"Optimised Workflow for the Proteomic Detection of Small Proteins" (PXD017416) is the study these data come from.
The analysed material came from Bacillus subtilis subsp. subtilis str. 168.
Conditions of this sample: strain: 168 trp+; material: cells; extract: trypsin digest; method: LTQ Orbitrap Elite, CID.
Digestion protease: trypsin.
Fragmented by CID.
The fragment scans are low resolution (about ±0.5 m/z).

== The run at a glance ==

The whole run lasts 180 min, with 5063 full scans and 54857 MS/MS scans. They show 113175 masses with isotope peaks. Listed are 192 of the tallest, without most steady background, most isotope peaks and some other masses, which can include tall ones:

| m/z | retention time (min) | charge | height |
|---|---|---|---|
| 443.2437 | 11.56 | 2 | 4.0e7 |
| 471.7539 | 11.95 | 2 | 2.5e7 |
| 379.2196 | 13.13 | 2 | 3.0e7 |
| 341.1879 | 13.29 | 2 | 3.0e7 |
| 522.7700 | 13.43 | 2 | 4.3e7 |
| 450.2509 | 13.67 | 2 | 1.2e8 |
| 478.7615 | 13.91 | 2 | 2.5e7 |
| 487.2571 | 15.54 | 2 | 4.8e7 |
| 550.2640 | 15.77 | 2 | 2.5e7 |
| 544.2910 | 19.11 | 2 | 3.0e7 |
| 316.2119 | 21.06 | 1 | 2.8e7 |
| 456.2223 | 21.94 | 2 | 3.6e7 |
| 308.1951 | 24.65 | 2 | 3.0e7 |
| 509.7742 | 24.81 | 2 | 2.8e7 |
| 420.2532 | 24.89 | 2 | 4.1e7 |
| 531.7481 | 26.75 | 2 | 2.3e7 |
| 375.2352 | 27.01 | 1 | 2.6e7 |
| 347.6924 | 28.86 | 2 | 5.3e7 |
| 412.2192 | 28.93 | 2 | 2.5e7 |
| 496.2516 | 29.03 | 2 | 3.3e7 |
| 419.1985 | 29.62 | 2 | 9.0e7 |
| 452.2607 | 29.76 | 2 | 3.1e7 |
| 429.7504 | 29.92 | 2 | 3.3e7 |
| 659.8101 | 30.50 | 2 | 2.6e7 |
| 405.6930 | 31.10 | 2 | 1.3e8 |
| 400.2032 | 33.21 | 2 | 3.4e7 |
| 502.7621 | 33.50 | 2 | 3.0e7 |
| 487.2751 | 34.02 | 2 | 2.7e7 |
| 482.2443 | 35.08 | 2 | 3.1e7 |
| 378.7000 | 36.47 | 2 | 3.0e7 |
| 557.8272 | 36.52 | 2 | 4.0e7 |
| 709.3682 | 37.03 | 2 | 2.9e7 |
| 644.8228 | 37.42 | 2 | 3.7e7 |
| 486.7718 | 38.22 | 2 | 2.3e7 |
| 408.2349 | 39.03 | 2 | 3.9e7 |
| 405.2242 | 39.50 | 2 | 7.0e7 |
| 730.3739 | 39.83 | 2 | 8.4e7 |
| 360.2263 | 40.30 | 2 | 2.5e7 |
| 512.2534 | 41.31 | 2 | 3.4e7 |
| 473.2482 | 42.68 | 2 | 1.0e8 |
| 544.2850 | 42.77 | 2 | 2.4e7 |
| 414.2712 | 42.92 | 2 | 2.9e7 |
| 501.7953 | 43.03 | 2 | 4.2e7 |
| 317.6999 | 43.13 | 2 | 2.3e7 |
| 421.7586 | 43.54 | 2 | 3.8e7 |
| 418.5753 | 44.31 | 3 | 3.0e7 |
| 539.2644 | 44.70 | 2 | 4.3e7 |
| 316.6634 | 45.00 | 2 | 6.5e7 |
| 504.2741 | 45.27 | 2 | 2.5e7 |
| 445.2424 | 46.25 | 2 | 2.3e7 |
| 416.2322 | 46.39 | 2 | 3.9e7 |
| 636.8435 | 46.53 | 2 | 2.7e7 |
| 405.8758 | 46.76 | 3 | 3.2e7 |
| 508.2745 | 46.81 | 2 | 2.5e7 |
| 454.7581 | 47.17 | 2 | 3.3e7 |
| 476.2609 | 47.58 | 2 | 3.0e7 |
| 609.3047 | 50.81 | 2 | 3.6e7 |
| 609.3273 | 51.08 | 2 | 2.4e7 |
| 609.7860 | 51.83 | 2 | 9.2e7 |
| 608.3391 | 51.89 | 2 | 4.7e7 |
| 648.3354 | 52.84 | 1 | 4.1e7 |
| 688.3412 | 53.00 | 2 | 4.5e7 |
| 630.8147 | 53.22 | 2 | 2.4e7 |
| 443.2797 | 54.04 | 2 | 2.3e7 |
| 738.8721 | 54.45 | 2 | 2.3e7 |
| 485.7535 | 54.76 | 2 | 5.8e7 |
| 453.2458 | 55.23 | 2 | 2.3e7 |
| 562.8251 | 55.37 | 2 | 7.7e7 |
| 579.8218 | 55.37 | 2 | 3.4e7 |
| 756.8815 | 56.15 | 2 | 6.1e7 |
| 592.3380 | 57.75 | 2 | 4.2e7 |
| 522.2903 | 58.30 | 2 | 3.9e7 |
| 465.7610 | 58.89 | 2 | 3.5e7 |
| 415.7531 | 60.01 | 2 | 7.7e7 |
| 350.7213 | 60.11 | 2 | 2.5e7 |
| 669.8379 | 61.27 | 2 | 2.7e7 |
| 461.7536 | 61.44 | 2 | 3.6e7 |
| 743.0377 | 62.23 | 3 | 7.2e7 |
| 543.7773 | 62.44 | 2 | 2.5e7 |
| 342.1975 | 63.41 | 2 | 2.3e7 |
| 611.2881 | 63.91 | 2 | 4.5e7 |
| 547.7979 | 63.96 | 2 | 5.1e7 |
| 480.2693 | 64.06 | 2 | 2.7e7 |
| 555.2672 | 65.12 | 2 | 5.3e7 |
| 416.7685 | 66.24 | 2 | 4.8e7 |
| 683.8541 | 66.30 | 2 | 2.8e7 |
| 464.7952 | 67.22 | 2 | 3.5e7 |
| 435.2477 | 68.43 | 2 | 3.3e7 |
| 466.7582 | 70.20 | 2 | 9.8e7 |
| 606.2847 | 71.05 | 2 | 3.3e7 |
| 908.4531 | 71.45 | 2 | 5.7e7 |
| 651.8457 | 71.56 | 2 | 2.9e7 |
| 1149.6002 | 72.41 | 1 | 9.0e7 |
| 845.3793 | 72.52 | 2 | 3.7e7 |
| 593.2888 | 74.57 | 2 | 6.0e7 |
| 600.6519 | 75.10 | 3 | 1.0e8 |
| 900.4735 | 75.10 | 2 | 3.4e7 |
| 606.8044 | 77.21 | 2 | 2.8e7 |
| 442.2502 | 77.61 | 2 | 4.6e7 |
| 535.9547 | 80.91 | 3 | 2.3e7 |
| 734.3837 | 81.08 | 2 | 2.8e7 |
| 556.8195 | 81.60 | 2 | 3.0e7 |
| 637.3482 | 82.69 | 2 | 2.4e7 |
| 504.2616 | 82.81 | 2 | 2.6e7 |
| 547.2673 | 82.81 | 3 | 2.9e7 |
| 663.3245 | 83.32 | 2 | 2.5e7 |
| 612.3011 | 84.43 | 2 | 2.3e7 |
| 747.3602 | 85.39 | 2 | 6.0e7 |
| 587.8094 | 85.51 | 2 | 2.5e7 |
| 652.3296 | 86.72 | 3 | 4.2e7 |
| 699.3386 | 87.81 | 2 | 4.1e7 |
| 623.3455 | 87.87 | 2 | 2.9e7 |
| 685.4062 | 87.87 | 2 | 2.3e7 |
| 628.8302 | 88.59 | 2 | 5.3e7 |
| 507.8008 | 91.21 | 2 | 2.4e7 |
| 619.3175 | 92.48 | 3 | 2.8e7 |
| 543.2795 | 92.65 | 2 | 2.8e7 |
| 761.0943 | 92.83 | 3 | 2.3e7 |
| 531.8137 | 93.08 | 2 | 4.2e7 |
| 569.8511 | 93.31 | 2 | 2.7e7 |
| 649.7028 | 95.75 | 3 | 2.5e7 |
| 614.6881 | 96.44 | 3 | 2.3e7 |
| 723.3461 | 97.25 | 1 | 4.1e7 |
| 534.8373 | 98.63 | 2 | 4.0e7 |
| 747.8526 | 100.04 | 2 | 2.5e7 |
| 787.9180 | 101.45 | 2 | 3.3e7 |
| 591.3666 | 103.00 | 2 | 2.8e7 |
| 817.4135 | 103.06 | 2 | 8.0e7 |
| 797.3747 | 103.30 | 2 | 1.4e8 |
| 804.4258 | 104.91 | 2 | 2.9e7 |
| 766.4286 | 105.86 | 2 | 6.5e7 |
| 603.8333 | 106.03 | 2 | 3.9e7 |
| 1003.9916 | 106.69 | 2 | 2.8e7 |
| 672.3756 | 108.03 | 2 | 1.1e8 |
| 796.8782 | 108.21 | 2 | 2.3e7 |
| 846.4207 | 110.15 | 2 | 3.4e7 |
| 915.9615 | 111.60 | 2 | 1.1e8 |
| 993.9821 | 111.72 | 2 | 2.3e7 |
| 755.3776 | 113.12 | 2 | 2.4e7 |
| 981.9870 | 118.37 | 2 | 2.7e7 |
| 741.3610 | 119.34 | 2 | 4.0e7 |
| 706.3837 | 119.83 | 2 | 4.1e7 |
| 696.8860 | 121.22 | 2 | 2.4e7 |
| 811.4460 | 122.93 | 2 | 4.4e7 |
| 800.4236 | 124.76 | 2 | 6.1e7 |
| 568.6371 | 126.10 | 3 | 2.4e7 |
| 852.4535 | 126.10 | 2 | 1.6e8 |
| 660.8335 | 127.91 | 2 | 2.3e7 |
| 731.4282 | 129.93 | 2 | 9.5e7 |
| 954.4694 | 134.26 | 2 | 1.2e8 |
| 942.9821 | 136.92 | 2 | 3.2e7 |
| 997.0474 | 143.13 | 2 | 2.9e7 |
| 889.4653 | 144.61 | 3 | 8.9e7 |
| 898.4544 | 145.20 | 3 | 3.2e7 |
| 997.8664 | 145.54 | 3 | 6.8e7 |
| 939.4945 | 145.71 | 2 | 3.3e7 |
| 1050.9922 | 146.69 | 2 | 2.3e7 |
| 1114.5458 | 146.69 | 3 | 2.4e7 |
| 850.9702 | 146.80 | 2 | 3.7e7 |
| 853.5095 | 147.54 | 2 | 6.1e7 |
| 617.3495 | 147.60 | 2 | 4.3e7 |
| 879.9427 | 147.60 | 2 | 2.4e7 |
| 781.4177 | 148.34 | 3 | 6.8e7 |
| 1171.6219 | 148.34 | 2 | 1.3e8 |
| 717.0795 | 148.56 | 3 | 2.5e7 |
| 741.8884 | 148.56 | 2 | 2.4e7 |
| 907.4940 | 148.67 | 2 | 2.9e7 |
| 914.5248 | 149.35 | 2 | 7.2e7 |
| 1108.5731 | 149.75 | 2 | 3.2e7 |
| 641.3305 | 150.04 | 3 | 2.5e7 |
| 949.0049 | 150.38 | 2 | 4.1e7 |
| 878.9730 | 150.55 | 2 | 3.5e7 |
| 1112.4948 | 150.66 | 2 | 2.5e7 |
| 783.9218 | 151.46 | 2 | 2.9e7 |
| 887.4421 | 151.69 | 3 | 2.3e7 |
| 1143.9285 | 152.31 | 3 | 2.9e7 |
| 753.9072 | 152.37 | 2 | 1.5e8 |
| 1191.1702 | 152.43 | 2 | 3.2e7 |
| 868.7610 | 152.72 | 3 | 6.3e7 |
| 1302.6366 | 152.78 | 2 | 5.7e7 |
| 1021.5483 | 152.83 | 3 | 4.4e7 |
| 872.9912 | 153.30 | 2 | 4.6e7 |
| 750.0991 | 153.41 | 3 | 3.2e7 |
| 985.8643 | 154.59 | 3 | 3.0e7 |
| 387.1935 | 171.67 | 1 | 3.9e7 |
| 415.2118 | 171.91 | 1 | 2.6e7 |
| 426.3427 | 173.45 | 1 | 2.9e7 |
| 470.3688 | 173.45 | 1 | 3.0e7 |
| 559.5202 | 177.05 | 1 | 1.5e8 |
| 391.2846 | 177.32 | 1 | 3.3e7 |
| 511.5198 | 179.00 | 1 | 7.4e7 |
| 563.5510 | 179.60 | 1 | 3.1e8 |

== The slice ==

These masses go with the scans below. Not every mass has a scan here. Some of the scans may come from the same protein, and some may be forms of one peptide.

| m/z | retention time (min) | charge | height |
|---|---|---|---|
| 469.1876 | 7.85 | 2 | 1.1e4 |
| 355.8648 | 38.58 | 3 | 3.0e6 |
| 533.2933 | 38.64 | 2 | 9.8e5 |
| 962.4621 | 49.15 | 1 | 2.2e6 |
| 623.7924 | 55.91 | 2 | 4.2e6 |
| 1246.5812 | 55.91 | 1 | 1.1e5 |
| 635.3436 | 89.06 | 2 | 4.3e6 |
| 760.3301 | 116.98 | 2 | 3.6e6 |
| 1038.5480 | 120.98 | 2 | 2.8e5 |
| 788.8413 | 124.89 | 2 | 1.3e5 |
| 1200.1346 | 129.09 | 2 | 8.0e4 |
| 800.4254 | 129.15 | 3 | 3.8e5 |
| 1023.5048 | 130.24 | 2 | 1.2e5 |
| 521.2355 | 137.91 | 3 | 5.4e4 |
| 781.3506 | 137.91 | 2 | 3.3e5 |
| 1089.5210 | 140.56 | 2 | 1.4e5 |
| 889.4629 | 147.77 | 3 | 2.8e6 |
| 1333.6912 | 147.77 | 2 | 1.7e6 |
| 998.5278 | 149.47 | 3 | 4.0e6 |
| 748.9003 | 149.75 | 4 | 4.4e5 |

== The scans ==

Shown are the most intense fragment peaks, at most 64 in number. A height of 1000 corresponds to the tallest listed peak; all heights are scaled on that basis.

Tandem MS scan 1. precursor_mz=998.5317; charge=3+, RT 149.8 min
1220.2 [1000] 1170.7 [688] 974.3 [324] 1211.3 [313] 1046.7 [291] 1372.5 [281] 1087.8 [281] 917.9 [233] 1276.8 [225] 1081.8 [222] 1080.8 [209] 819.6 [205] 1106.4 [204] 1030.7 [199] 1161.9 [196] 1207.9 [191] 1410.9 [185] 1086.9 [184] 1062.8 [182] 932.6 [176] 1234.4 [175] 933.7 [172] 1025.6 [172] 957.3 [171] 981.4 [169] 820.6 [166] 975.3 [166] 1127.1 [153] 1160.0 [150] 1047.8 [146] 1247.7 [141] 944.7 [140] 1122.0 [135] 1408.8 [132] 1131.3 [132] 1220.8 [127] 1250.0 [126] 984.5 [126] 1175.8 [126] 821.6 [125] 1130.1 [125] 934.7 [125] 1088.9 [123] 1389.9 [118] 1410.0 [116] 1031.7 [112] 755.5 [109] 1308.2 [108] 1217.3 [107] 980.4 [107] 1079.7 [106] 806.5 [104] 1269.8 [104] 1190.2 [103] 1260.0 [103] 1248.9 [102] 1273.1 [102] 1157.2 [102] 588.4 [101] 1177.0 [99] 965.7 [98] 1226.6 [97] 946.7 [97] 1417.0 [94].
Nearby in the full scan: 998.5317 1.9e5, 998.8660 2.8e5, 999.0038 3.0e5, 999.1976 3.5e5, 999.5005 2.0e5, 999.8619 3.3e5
What each peak is: 1046.7 -> y10; 1389.9 -> y13; 1025.6 -> y19++; 1207.9 -> y22++; 1372.5 -> y25++; 917.9 -> b16++; 974.3 -> b17++; 1087.8 -> b19++; 1131.3 -> b20++; 1308.2 -> b24++; 1047.8 -> y10 iso1
Proposed sequence: HLLTDVHQPYGTEIN[Deamidated]DILLSALGLTMK (prob. 65%); else HLLTDVHQPYGTEINDILLSALGLTMK picked at isotope +1 (prob. 15%); else another sequence or form (prob. 20%)

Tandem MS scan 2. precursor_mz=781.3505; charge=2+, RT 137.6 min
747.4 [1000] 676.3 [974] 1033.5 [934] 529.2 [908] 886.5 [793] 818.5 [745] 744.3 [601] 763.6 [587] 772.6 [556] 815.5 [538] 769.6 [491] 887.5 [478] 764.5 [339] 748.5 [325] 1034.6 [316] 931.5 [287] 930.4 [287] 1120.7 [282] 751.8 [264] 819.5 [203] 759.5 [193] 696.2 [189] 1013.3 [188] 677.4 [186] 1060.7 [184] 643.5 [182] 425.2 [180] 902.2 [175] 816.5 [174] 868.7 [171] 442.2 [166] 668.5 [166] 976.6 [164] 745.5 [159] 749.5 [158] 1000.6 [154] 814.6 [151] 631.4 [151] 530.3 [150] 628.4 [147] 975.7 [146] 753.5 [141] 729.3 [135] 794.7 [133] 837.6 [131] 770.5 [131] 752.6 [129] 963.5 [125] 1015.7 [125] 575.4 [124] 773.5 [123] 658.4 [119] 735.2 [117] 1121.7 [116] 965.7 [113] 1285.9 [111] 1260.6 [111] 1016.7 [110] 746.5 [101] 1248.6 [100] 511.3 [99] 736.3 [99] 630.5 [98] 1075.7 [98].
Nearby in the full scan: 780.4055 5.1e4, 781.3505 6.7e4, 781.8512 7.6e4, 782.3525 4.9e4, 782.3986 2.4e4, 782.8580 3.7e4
What each peak is: 442.2 -> y4; 529.2 -> y5; 676.3 -> y6; 747.4 -> y7; 818.5 -> y8; 931.5 -> y9; 1060.7 -> y10; 1260.6 -> y12; 631.4 -> b5; 744.3 -> b6; 815.5 -> b7; 886.5 -> b8; 1033.5 -> b9; 1120.7 -> b10; 1248.6 -> b11; 425.2 -> y4-NH3; 511.3 -> y5-H2O; 658.4 -> y6-H2O; 772.6 -> prec-H2O++; 530.3 -> y5 iso1; 677.4 -> y6 iso1; 745.5 -> b6 iso1; 748.5 -> y7 iso1; 816.5 -> b7 iso1; 819.5 -> y8 iso1; 887.5 -> b8 iso1; 1034.6 -> b9 iso1; 1121.7 -> b10 iso1
Proposed sequence: DWAEELAAFSQSAH (prob. 99%)

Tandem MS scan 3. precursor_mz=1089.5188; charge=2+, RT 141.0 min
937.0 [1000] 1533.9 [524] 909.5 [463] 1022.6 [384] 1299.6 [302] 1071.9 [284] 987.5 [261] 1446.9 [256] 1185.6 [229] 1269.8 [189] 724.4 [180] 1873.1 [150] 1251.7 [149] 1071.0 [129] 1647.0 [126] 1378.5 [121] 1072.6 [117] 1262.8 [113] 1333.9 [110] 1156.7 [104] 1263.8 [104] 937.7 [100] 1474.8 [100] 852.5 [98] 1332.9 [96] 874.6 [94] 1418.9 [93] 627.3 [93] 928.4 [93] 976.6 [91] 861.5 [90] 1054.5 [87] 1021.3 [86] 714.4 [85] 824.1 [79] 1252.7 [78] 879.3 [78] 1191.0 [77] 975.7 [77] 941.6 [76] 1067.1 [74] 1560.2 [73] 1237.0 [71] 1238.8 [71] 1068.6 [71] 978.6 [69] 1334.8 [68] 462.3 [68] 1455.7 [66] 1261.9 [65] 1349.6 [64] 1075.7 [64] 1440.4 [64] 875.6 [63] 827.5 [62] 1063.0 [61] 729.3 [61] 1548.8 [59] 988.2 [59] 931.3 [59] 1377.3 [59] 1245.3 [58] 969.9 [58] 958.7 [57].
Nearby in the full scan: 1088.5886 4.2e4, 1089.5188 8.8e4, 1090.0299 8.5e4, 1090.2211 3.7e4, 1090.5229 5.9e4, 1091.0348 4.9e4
What each peak is: 462.3 -> y4; 724.4 -> y6; 852.5 -> y7; 909.5 -> y8; 1022.6 -> y9; 1185.6 -> y10; 1299.6 -> y11; 1446.9 -> y12; 1533.9 -> y13; 1647.0 -> y14; 824.1 -> y14++; 1873.1 -> y16; 937.0 -> y16++; 987.5 -> y17++; 1156.7 -> b10; 1269.8 -> b11; 978.6 -> y17-H2O++; 627.3 -> b6-H2O; 714.4 -> b7-H2O; 861.5 -> b8-H2O; 975.7 -> b9-H2O; 976.6 -> b9-NH3; 1251.7 -> b11-H2O
Proposed sequence: GFTPEISFNYLGQFDSEVK (prob. 99%)

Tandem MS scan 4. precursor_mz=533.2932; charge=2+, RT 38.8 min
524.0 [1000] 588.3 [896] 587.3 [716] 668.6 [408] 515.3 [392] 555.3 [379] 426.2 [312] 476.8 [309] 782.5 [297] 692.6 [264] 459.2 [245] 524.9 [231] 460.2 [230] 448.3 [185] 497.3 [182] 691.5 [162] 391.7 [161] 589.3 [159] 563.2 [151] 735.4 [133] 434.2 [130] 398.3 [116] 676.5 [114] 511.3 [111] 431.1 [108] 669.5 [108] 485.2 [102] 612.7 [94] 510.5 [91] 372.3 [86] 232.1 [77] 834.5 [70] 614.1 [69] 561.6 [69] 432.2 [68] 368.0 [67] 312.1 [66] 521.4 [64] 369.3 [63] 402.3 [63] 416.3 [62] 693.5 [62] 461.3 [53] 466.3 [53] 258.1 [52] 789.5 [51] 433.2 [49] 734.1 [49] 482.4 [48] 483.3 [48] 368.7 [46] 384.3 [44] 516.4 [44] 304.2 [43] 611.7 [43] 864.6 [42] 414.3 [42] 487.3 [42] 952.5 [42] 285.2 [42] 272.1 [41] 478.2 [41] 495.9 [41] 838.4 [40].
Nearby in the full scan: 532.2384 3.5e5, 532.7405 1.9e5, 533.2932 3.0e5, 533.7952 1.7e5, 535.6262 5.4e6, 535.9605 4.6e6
What each peak is: 232.1 -> y2; 369.3 -> y3; 426.2 -> y4; 555.3 -> y5; 668.6 -> y6; 782.5 -> y7; 391.7 -> y7++; 448.3 -> y8++; 952.5 -> y9; 476.8 -> y9++; 398.3 -> b4; 511.3 -> b5; 834.5 -> b8; 524.0 -> prec-H2O++; 669.5 -> y6 iso1
Proposed sequence: IGINLEGHGR (prob. 99%)

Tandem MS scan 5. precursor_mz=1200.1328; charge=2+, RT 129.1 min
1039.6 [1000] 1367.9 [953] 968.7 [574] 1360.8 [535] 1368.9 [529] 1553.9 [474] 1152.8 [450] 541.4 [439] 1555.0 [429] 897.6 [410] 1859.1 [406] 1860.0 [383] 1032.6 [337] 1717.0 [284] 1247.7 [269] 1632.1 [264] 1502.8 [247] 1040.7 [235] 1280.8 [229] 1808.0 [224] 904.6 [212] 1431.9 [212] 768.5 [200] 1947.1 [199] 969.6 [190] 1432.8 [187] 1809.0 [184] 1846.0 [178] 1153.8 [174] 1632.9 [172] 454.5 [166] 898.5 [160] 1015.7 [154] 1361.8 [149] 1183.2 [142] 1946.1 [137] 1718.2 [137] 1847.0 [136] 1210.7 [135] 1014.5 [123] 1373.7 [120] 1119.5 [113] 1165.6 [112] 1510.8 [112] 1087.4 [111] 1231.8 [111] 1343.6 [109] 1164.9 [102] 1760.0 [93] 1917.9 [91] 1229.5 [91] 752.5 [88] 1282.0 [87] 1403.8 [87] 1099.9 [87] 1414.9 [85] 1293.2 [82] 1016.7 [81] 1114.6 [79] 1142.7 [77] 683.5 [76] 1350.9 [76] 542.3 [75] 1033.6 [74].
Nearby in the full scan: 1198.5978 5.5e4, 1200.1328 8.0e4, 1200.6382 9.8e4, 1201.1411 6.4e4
What each peak is: 454.5 -> y4; 541.4 -> y5; 768.5 -> y7; 897.6 -> y8; 968.7 -> y9; 1039.6 -> y10; 1152.8 -> y11; 1280.8 -> y12; 1367.9 -> y13; 1553.9 -> y14; 1717.0 -> y15; 1846.0 -> y16; 1087.4 -> y19++; 683.5 -> b6; 1032.6 -> b8; 1119.5 -> b9; 1247.7 -> b10; 1360.8 -> b11; 1431.9 -> b12; 1502.8 -> b13; 1760.0 -> b15; 1859.1 -> b16; 1946.1 -> b17; 1350.9 -> y13-NH3; 1015.7 -> b8-NH3; 1414.9 -> b12-NH3; 1403.8 -> a12; 542.3 -> y5 iso1; 898.5 -> y8 iso1; 969.6 -> y9 iso1; 1016.7 -> b8-NH3 iso1; 1033.6 -> b8 iso1; 1040.7 -> y10 iso1; 1153.8 -> y11 iso1; 1282.0 -> y12 iso1; 1361.8 -> b11 iso1; 1368.9 -> y13 iso1; 1432.8 -> b12 iso1; 1555.0 -> y14 iso1; 1718.2 -> y15 iso1; 1847.0 -> y16 iso1; 1860.0 -> b16 iso1; 1947.1 -> b17 iso1
Proposed sequence: LLQQAEYWSQIAAEQVSPLPK (prob. 99%)

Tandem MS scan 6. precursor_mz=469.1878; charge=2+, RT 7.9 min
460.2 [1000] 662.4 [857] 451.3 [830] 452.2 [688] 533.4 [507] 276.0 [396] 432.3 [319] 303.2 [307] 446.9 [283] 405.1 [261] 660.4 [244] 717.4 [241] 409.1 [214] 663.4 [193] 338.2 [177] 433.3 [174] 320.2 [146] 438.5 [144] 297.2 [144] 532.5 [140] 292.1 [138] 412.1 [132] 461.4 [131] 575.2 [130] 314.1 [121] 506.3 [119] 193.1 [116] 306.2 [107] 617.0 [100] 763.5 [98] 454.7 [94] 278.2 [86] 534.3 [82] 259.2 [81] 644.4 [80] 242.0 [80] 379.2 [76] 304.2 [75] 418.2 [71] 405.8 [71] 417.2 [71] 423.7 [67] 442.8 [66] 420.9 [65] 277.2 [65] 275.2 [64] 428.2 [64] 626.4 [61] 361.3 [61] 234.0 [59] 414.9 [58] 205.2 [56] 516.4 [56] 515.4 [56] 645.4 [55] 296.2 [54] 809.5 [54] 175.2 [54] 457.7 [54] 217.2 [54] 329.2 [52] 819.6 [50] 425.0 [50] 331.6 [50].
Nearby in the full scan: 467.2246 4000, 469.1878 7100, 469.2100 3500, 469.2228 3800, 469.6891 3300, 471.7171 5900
What each peak is: 175.2 -> y1; 303.2 -> y2; 432.3 -> y3; 533.4 -> y4; 662.4 -> y5; 276.0 -> b2; 405.1 -> b3; 506.3 -> b4; 516.4 -> y4-NH3; 460.2 -> prec-H2O++; 534.3 -> y4 iso1; 663.4 -> y5 iso1
Proposed sequence: DC[Carbamidomethyl]ETEQR (prob. 99%)

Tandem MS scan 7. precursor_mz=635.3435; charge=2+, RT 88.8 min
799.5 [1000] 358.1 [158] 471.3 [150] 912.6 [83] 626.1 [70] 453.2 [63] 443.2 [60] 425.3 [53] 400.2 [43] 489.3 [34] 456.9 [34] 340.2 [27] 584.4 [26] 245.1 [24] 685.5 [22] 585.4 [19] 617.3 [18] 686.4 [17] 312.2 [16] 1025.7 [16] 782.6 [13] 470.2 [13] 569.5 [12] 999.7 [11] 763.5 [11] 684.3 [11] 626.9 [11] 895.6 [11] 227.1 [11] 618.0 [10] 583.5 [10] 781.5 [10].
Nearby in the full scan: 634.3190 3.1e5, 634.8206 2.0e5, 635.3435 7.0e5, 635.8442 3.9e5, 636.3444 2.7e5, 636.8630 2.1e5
What each peak is: 489.3 -> y4; 799.5 -> y7; 400.2 -> y7++; 912.6 -> y8; 456.9 -> y8++; 358.1 -> b3; 471.3 -> b4; 685.5 -> y6-NH3; 340.2 -> b3-H2O; 453.2 -> b4-H2O; 763.5 -> b7-H2O; 443.2 -> a4
Proposed sequence: EDIIPNVNISR (prob. 99%)

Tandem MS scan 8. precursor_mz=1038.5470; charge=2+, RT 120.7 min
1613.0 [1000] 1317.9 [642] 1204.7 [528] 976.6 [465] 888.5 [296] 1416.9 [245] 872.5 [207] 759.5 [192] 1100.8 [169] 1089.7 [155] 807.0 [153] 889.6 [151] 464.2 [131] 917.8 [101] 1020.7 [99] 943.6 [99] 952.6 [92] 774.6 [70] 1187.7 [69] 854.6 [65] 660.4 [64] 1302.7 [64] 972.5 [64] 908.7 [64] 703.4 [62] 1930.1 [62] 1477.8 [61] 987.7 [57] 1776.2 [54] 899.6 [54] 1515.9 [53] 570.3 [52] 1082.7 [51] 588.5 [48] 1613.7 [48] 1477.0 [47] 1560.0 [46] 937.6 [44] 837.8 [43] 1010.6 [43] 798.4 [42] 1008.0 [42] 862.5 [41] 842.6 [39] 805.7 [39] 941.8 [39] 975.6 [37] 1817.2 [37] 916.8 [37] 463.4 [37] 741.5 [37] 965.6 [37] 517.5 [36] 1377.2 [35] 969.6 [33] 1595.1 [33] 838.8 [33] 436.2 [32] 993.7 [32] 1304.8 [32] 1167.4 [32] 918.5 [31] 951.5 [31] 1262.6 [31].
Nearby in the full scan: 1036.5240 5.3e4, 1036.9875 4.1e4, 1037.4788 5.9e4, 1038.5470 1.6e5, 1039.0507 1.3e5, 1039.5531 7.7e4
What each peak is: 517.5 -> y5; 588.5 -> y6; 703.4 -> y7; 774.6 -> y8; 889.6 -> y9; 976.6 -> y10; 1089.7 -> y11; 1204.7 -> y12; 1317.9 -> y13; 1416.9 -> y14; 1515.9 -> y15; 1613.0 -> y16; 807.0 -> y16++; 1776.2 -> y17; 888.5 -> y17++; 952.6 -> y18++; 464.2 -> b4; 660.4 -> b6; 759.5 -> b7; 987.7 -> b9; 1100.8 -> b10; 1302.7 -> b12; 1560.0 -> b15; 1930.1 -> b19; 1595.1 -> y16-H2O; 943.6 -> y18-H2O++; 741.5 -> b7-H2O; 854.6 -> b8-H2O; 969.6 -> b9-H2O; 1082.7 -> b10-H2O; 436.2 -> a4; 872.5 -> b8 or y9-NH3
Proposed sequence: TAQYPVVLDISDADASAVIK (prob. 99%)

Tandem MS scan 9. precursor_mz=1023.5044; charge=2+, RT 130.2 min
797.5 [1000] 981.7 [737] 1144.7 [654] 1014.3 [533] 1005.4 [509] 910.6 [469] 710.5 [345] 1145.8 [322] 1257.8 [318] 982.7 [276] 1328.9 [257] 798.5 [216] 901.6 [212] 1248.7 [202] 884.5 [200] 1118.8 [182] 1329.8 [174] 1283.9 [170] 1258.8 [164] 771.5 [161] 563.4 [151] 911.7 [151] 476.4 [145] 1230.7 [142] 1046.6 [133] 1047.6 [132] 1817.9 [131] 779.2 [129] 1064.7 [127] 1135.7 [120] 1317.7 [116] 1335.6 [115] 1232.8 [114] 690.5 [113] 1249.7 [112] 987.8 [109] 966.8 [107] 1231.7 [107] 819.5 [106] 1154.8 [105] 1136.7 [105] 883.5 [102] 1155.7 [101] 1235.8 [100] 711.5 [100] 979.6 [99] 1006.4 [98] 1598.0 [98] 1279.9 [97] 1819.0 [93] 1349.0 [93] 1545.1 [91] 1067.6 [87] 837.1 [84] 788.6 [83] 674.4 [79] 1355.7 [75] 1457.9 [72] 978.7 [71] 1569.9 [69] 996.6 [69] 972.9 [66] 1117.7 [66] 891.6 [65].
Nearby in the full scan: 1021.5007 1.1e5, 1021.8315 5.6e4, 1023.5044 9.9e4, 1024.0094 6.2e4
What each peak is: 476.4 -> y4; 563.4 -> y5; 710.5 -> y6; 797.5 -> y7; 910.6 -> y8; 981.7 -> y9; 1144.7 -> y10; 1257.8 -> y11; 1328.9 -> y12; 1457.9 -> y13; 1817.9 -> y17; 788.6 -> b8; 901.6 -> b9; 1064.7 -> b10; 1135.7 -> b11; 1248.7 -> b12; 1569.9 -> b15; 771.5 -> b8-NH3; 883.5 -> b9-H2O; 884.5 -> b9-NH3; 1046.6 -> b10-H2O; 1117.7 -> b11-H2O; 1230.7 -> b12-H2O; 1317.7 -> b13-H2O; 1014.3 -> prec-H2O++; 711.5 -> y6 iso1; 798.5 -> y7 iso1; 911.7 -> y8 iso1; 982.7 -> y9 iso1; 1136.7 -> b11 iso1; 1145.8 -> y10 iso1; 1249.7 -> b12 iso1; 1258.8 -> y11 iso1; 1329.8 -> y12 iso1; 1819.0 -> y17 iso1
Proposed sequence: QVSGESEALYALSFSGMIR picked at isotope +1 (prob. 99%)

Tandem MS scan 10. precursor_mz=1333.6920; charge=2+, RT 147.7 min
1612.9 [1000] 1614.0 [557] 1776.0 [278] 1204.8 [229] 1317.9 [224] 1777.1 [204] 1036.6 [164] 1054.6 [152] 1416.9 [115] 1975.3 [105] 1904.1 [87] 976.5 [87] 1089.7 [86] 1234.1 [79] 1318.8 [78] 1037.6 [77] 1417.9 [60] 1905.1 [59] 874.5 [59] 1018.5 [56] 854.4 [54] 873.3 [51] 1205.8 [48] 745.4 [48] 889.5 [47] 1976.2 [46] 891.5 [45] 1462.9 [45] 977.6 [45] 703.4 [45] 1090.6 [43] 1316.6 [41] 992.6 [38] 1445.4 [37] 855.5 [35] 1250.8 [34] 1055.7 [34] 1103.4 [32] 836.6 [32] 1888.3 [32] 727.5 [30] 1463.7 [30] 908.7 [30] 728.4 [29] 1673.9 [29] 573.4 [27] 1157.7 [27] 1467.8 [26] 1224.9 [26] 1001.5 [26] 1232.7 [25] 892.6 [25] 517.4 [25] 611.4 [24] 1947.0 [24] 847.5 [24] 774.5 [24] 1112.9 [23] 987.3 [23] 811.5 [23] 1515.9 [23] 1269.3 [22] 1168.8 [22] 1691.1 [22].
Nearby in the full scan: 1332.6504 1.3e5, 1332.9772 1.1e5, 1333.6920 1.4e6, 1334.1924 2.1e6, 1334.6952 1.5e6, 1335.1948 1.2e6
Compared with scan 8, this peptide measures about 590.29 Da heavier. Shared peaks include that scan's y10, y11, y12, y13, y14, y15, y16 and y17. Moved by the same mass: that scan's b4 to 1054.6 (b9 here), b6 to 1250.8 (b11 here), b10 to 1691.1 (b15 here).
What each peak is: 517.4 -> y5; 703.4 -> y7; 774.5 -> y8; 889.5 -> y9; 976.5 -> y10; 1089.7 -> y11; 1204.8 -> y12; 1317.9 -> y13; 1416.9 -> y14; 1515.9 -> y15; 1612.9 -> y16; 1776.0 -> y17; 1904.1 -> y18; 1975.3 -> y19; 891.5 -> b8; 1054.6 -> b9; 1250.8 -> b11; 1462.9 -> b13; 1691.1 -> b15; 573.4 -> b5-H2O; 745.4 -> b7-H2O; 874.5 -> b8-NH3; 1036.6 -> b9-H2O; 1232.7 -> b11-H2O; 1673.9 -> b15-NH3; 1947.0 -> b18-NH3; 892.6 -> b8 iso1; 977.6 -> y10 iso1; 1055.7 -> b9 iso1; 1090.6 -> y11 iso1; 1205.8 -> y12 iso1; 1318.8 -> y13 iso1; 1417.9 -> y14 iso1; 1463.7 -> b13 iso1; 1614.0 -> y16 iso1; 1777.1 -> y17 iso1; 1905.1 -> y18 iso1; 1976.2 -> y19 iso1
Proposed sequence: TVGWFTAQYPVVLDISDADASAVIK (prob. 99%)

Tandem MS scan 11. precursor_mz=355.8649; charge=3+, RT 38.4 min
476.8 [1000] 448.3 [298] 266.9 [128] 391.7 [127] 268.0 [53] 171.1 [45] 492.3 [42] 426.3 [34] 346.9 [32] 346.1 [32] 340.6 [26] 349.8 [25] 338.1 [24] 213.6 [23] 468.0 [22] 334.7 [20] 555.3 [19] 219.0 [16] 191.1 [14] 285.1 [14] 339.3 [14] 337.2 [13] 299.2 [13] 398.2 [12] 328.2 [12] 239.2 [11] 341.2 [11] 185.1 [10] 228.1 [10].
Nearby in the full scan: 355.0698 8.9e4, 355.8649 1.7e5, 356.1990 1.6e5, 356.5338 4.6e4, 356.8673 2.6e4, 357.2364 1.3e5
Same neutral mass as scan 4, at another charge and at about the same time. Shared peaks include that scan's y4, y7++, y8++ and y9++.
What each peak is: 426.3 -> y4; 213.6 -> y4++; 334.7 -> y6++; 391.7 -> y7++; 448.3 -> y8++; 476.8 -> y9++; 171.1 -> b2
Proposed sequence: IGINLEGHGR (prob. 99%)

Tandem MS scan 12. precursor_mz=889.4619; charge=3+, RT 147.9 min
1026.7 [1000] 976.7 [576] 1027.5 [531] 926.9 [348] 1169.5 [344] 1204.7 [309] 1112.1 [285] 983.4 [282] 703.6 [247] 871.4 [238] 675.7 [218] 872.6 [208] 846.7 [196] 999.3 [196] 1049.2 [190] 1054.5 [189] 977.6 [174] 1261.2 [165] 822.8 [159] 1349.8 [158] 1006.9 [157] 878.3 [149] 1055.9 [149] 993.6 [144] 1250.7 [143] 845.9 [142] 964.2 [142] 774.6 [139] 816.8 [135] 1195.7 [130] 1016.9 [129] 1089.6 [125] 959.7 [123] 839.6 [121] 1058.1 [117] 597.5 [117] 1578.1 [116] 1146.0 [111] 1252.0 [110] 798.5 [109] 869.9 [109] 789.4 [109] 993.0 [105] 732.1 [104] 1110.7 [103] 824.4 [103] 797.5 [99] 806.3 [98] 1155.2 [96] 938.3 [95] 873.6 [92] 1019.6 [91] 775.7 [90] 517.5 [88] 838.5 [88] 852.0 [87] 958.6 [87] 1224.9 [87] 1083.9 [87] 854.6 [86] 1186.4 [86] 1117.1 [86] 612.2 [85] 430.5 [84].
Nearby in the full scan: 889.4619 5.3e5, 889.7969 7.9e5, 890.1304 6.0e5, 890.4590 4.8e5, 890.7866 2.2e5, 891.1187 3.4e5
Same neutral mass as scan 10, in a different charge state and at about the same time. The peaks in common include that scan's b9, b11, y5, y7, y8, y10, y11 and y12.
What each peak is: 430.5 -> y4; 517.5 -> y5; 703.6 -> y7; 774.6 -> y8; 976.7 -> y10; 1089.6 -> y11; 1204.7 -> y12; 1112.1 -> y21++; 1054.5 -> b9; 1250.7 -> b11; 1349.8 -> b12; 675.7 -> b12++; 732.1 -> b13++; 958.6 -> y10-H2O; 1224.9 -> y23-H2O++; 938.3 -> b17-H2O++; 1026.7 -> a9; 775.7 -> y8 iso1; 977.6 -> y10 iso1
Proposed sequence: TVGWFTAQYPVVLDISDADASAVIK (prob. 90%)

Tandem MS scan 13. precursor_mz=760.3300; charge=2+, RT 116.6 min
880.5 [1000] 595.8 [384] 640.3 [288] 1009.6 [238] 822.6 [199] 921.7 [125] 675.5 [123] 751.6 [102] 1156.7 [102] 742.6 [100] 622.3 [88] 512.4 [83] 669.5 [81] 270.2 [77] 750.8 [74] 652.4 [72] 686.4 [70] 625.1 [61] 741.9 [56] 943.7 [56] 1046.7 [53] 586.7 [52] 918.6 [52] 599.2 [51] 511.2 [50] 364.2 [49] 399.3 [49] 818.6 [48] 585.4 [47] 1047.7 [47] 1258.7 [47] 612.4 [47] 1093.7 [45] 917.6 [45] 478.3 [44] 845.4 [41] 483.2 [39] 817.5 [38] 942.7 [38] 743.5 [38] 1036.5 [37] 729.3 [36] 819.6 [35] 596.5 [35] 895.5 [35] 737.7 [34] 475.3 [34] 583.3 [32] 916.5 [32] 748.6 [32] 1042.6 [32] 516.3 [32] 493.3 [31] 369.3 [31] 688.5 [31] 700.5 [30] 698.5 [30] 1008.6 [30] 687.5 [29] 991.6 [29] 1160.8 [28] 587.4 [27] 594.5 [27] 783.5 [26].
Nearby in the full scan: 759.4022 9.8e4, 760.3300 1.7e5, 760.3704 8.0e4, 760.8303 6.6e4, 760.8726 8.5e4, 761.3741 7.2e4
What each peak is: 478.3 -> y4; 783.5 -> y7; 880.5 -> y8; 1009.6 -> y9; 1156.7 -> y10; 364.2 -> b3; 511.2 -> b4; 640.3 -> b5; 895.5 -> b8; 1042.6 -> b9; 991.6 -> y9-H2O; 493.3 -> b4-H2O; 622.3 -> b5-H2O; 483.2 -> a4; 612.4 -> a5; 751.6 -> prec-H2O++
Proposed sequence: TDFFEPSAFDMGR (prob. 99%)

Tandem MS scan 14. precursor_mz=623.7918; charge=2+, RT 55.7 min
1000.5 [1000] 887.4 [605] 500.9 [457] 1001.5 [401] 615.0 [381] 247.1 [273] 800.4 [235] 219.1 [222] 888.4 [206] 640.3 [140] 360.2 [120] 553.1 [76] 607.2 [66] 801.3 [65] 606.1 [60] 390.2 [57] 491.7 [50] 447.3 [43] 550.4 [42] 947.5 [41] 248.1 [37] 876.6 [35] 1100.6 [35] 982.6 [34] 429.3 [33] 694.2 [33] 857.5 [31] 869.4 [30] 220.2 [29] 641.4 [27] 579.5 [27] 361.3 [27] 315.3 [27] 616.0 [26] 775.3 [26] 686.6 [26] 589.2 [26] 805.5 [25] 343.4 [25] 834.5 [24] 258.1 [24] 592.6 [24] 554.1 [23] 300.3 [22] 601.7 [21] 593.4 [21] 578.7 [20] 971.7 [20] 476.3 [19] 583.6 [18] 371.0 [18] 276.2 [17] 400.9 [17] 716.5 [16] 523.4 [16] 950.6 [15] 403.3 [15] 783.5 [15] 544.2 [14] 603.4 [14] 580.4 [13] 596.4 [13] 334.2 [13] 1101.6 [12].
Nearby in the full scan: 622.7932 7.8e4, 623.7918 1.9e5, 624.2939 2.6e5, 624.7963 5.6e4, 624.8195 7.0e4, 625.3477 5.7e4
What each peak is: 276.2 -> y2; 390.2 -> y3; 553.1 -> y4; 640.3 -> y5; 800.4 -> y6; 887.4 -> y7; 1000.5 -> y8; 500.9 -> y8++; 550.4 -> y9++; 247.1 -> b2; 360.2 -> b3; 447.3 -> b4; 607.2 -> b5; 694.2 -> b6; 857.5 -> b7; 1100.6 -> b9; 258.1 -> y2-H2O; 869.4 -> y7-H2O; 429.3 -> b4-H2O; 589.2 -> b5-H2O; 219.1 -> a2; 615.0 -> prec-H2O++; 361.3 -> b3 iso1; 554.1 -> y4 iso1; 641.4 -> y5 iso1; 801.3 -> y6 iso1; 888.4 -> y7 iso1; 1001.5 -> y8 iso1; 1101.6 -> b9 iso1
Proposed sequence: FVLSC[Carbamidomethyl]SYNEK (prob. 99%)

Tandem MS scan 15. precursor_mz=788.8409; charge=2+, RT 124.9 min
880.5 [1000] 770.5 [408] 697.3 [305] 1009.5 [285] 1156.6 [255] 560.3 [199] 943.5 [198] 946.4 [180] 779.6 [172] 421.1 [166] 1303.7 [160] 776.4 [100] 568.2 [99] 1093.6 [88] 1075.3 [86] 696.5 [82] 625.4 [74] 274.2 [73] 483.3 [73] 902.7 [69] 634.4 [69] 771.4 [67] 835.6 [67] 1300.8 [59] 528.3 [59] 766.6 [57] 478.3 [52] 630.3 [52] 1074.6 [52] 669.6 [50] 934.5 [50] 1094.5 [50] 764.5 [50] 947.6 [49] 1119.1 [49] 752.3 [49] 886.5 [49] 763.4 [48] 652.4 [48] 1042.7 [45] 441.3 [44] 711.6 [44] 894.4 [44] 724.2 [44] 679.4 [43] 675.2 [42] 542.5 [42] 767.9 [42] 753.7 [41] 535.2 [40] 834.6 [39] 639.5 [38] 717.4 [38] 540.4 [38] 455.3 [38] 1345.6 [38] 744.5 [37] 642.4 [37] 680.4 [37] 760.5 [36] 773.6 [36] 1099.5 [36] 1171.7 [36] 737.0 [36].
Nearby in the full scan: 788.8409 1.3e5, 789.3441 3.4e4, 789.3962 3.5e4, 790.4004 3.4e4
Against scan 13, the neutral mass is about 57.02 Da heavier. Recurring here: that scan's y4, y8, y9 and y10. Shifted by that mass: that scan's b3 to 421.1, b4 to 568.2, b5 to 697.3, b9 to 1099.5.
What each peak is: 478.3 -> y4; 625.4 -> y5; 696.5 -> y6; 880.5 -> y8; 1009.5 -> y9; 1156.6 -> y10; 1303.7 -> y11; 652.4 -> y11++; 274.2 -> b2; 421.1 -> b3; 568.2 -> b4; 697.3 -> b5; 1099.5 -> b9; 1345.6 -> b11; 776.4 -> b6-H2O; 934.5 -> b8-H2O; 540.4 -> a4; 779.6 -> prec-H2O++
Proposed sequence: [Carbamidomethyl]-TDFFEPSAFDMGR (prob. 65%); else TD[Carbamidomethyl]FFEPSAFDMGR (prob. 5%); else another sequence or form (prob. 30%)

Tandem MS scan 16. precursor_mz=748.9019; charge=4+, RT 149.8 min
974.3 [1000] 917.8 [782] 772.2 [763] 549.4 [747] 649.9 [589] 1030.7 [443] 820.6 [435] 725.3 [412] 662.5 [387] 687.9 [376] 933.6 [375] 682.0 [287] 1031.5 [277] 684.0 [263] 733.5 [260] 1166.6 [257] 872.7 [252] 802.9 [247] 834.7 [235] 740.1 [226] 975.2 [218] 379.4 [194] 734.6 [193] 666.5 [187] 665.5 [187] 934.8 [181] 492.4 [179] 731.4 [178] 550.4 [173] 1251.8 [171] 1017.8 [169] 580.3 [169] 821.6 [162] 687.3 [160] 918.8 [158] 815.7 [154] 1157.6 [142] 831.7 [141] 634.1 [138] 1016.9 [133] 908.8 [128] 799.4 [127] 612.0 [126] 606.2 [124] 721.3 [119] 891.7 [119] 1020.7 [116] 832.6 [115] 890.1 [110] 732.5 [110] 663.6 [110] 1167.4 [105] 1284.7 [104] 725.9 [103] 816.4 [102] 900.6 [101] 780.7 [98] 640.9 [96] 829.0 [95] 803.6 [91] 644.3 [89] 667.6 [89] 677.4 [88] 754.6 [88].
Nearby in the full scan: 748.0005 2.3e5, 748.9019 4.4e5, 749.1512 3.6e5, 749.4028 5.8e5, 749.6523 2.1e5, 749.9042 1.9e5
What each peak is: 379.4 -> y3; 492.4 -> y4; 549.4 -> y5; 662.5 -> y6; 733.5 -> y7; 820.6 -> y8; 933.6 -> y9; 580.3 -> b5; 682.0 -> b12++; 917.8 -> b16++; 974.3 -> b17++; 649.9 -> b17+++; 1030.7 -> b18++; 725.3 -> b19+++; 550.4 -> y5 iso1; 663.6 -> y6 iso1; 821.6 -> y8 iso1; 934.8 -> y9 iso1
Proposed sequence: HLLTDVHQPYGTEINDILLSALGLTMK (prob. 99%)

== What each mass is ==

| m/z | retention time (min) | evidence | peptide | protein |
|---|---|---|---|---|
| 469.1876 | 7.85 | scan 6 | DC[Carbamidomethyl]ETEQR | srfAB |
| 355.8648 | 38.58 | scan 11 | IGINLEGHGR | srfAB |
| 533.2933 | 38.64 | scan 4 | IGINLEGHGR | srfAB |
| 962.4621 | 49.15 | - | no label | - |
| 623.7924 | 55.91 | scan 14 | FVLSC[Carbamidomethyl]SYNEK | srfAB |
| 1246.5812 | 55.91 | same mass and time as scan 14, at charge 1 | FVLSC[Carbamidomethyl]SYNEK | srfAB |
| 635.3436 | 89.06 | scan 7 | EDIIPNVNISR | srfAB |
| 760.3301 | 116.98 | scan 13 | TDFFEPSAFDMGR | srfAB |
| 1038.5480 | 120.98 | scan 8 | TAQYPVVLDISDADASAVIK | srfAB |
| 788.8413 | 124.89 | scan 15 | [Carbamidomethyl]-TDFFEPSAFDMGR (uncertain) | srfAB, if the peptide is right |
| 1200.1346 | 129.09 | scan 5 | LLQQAEYWSQIAAEQVSPLPK | srfAB |
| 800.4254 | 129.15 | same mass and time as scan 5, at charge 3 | LLQQAEYWSQIAAEQVSPLPK | srfAB |
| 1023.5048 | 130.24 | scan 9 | QVSGESEALYALSFSGMIR picked at isotope +1 | srfAB |
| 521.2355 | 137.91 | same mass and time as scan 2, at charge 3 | DWAEELAAFSQSAH | srfAB |
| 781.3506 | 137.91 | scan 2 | DWAEELAAFSQSAH | srfAB |
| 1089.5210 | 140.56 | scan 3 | GFTPEISFNYLGQFDSEVK | srfAB |
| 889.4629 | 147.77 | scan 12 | TVGWFTAQYPVVLDISDADASAVIK | srfAB |
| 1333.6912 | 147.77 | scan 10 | TVGWFTAQYPVVLDISDADASAVIK | srfAB |
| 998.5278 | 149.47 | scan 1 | HLLTDVHQPYGTEIN[Deamidated]DILLSALGLTMK (uncertain) | srfAB, if the peptide is right |
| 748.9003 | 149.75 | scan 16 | HLLTDVHQPYGTEINDILLSALGLTMK | srfAB |

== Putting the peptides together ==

- Scans 2, 3, 4, 5, 6, 7, 8, 9, 10, 11, 12, 13, 14 and 16: 12 peptides of Surfactin synthase subunit 2 (srfAB, Q04747). These scans cover residues 3291-3332, 3351-3377, 3385-3430, 3460-3510 and 3514-3523 of its 3583 residues. Scans 1 and 15 may belong here too.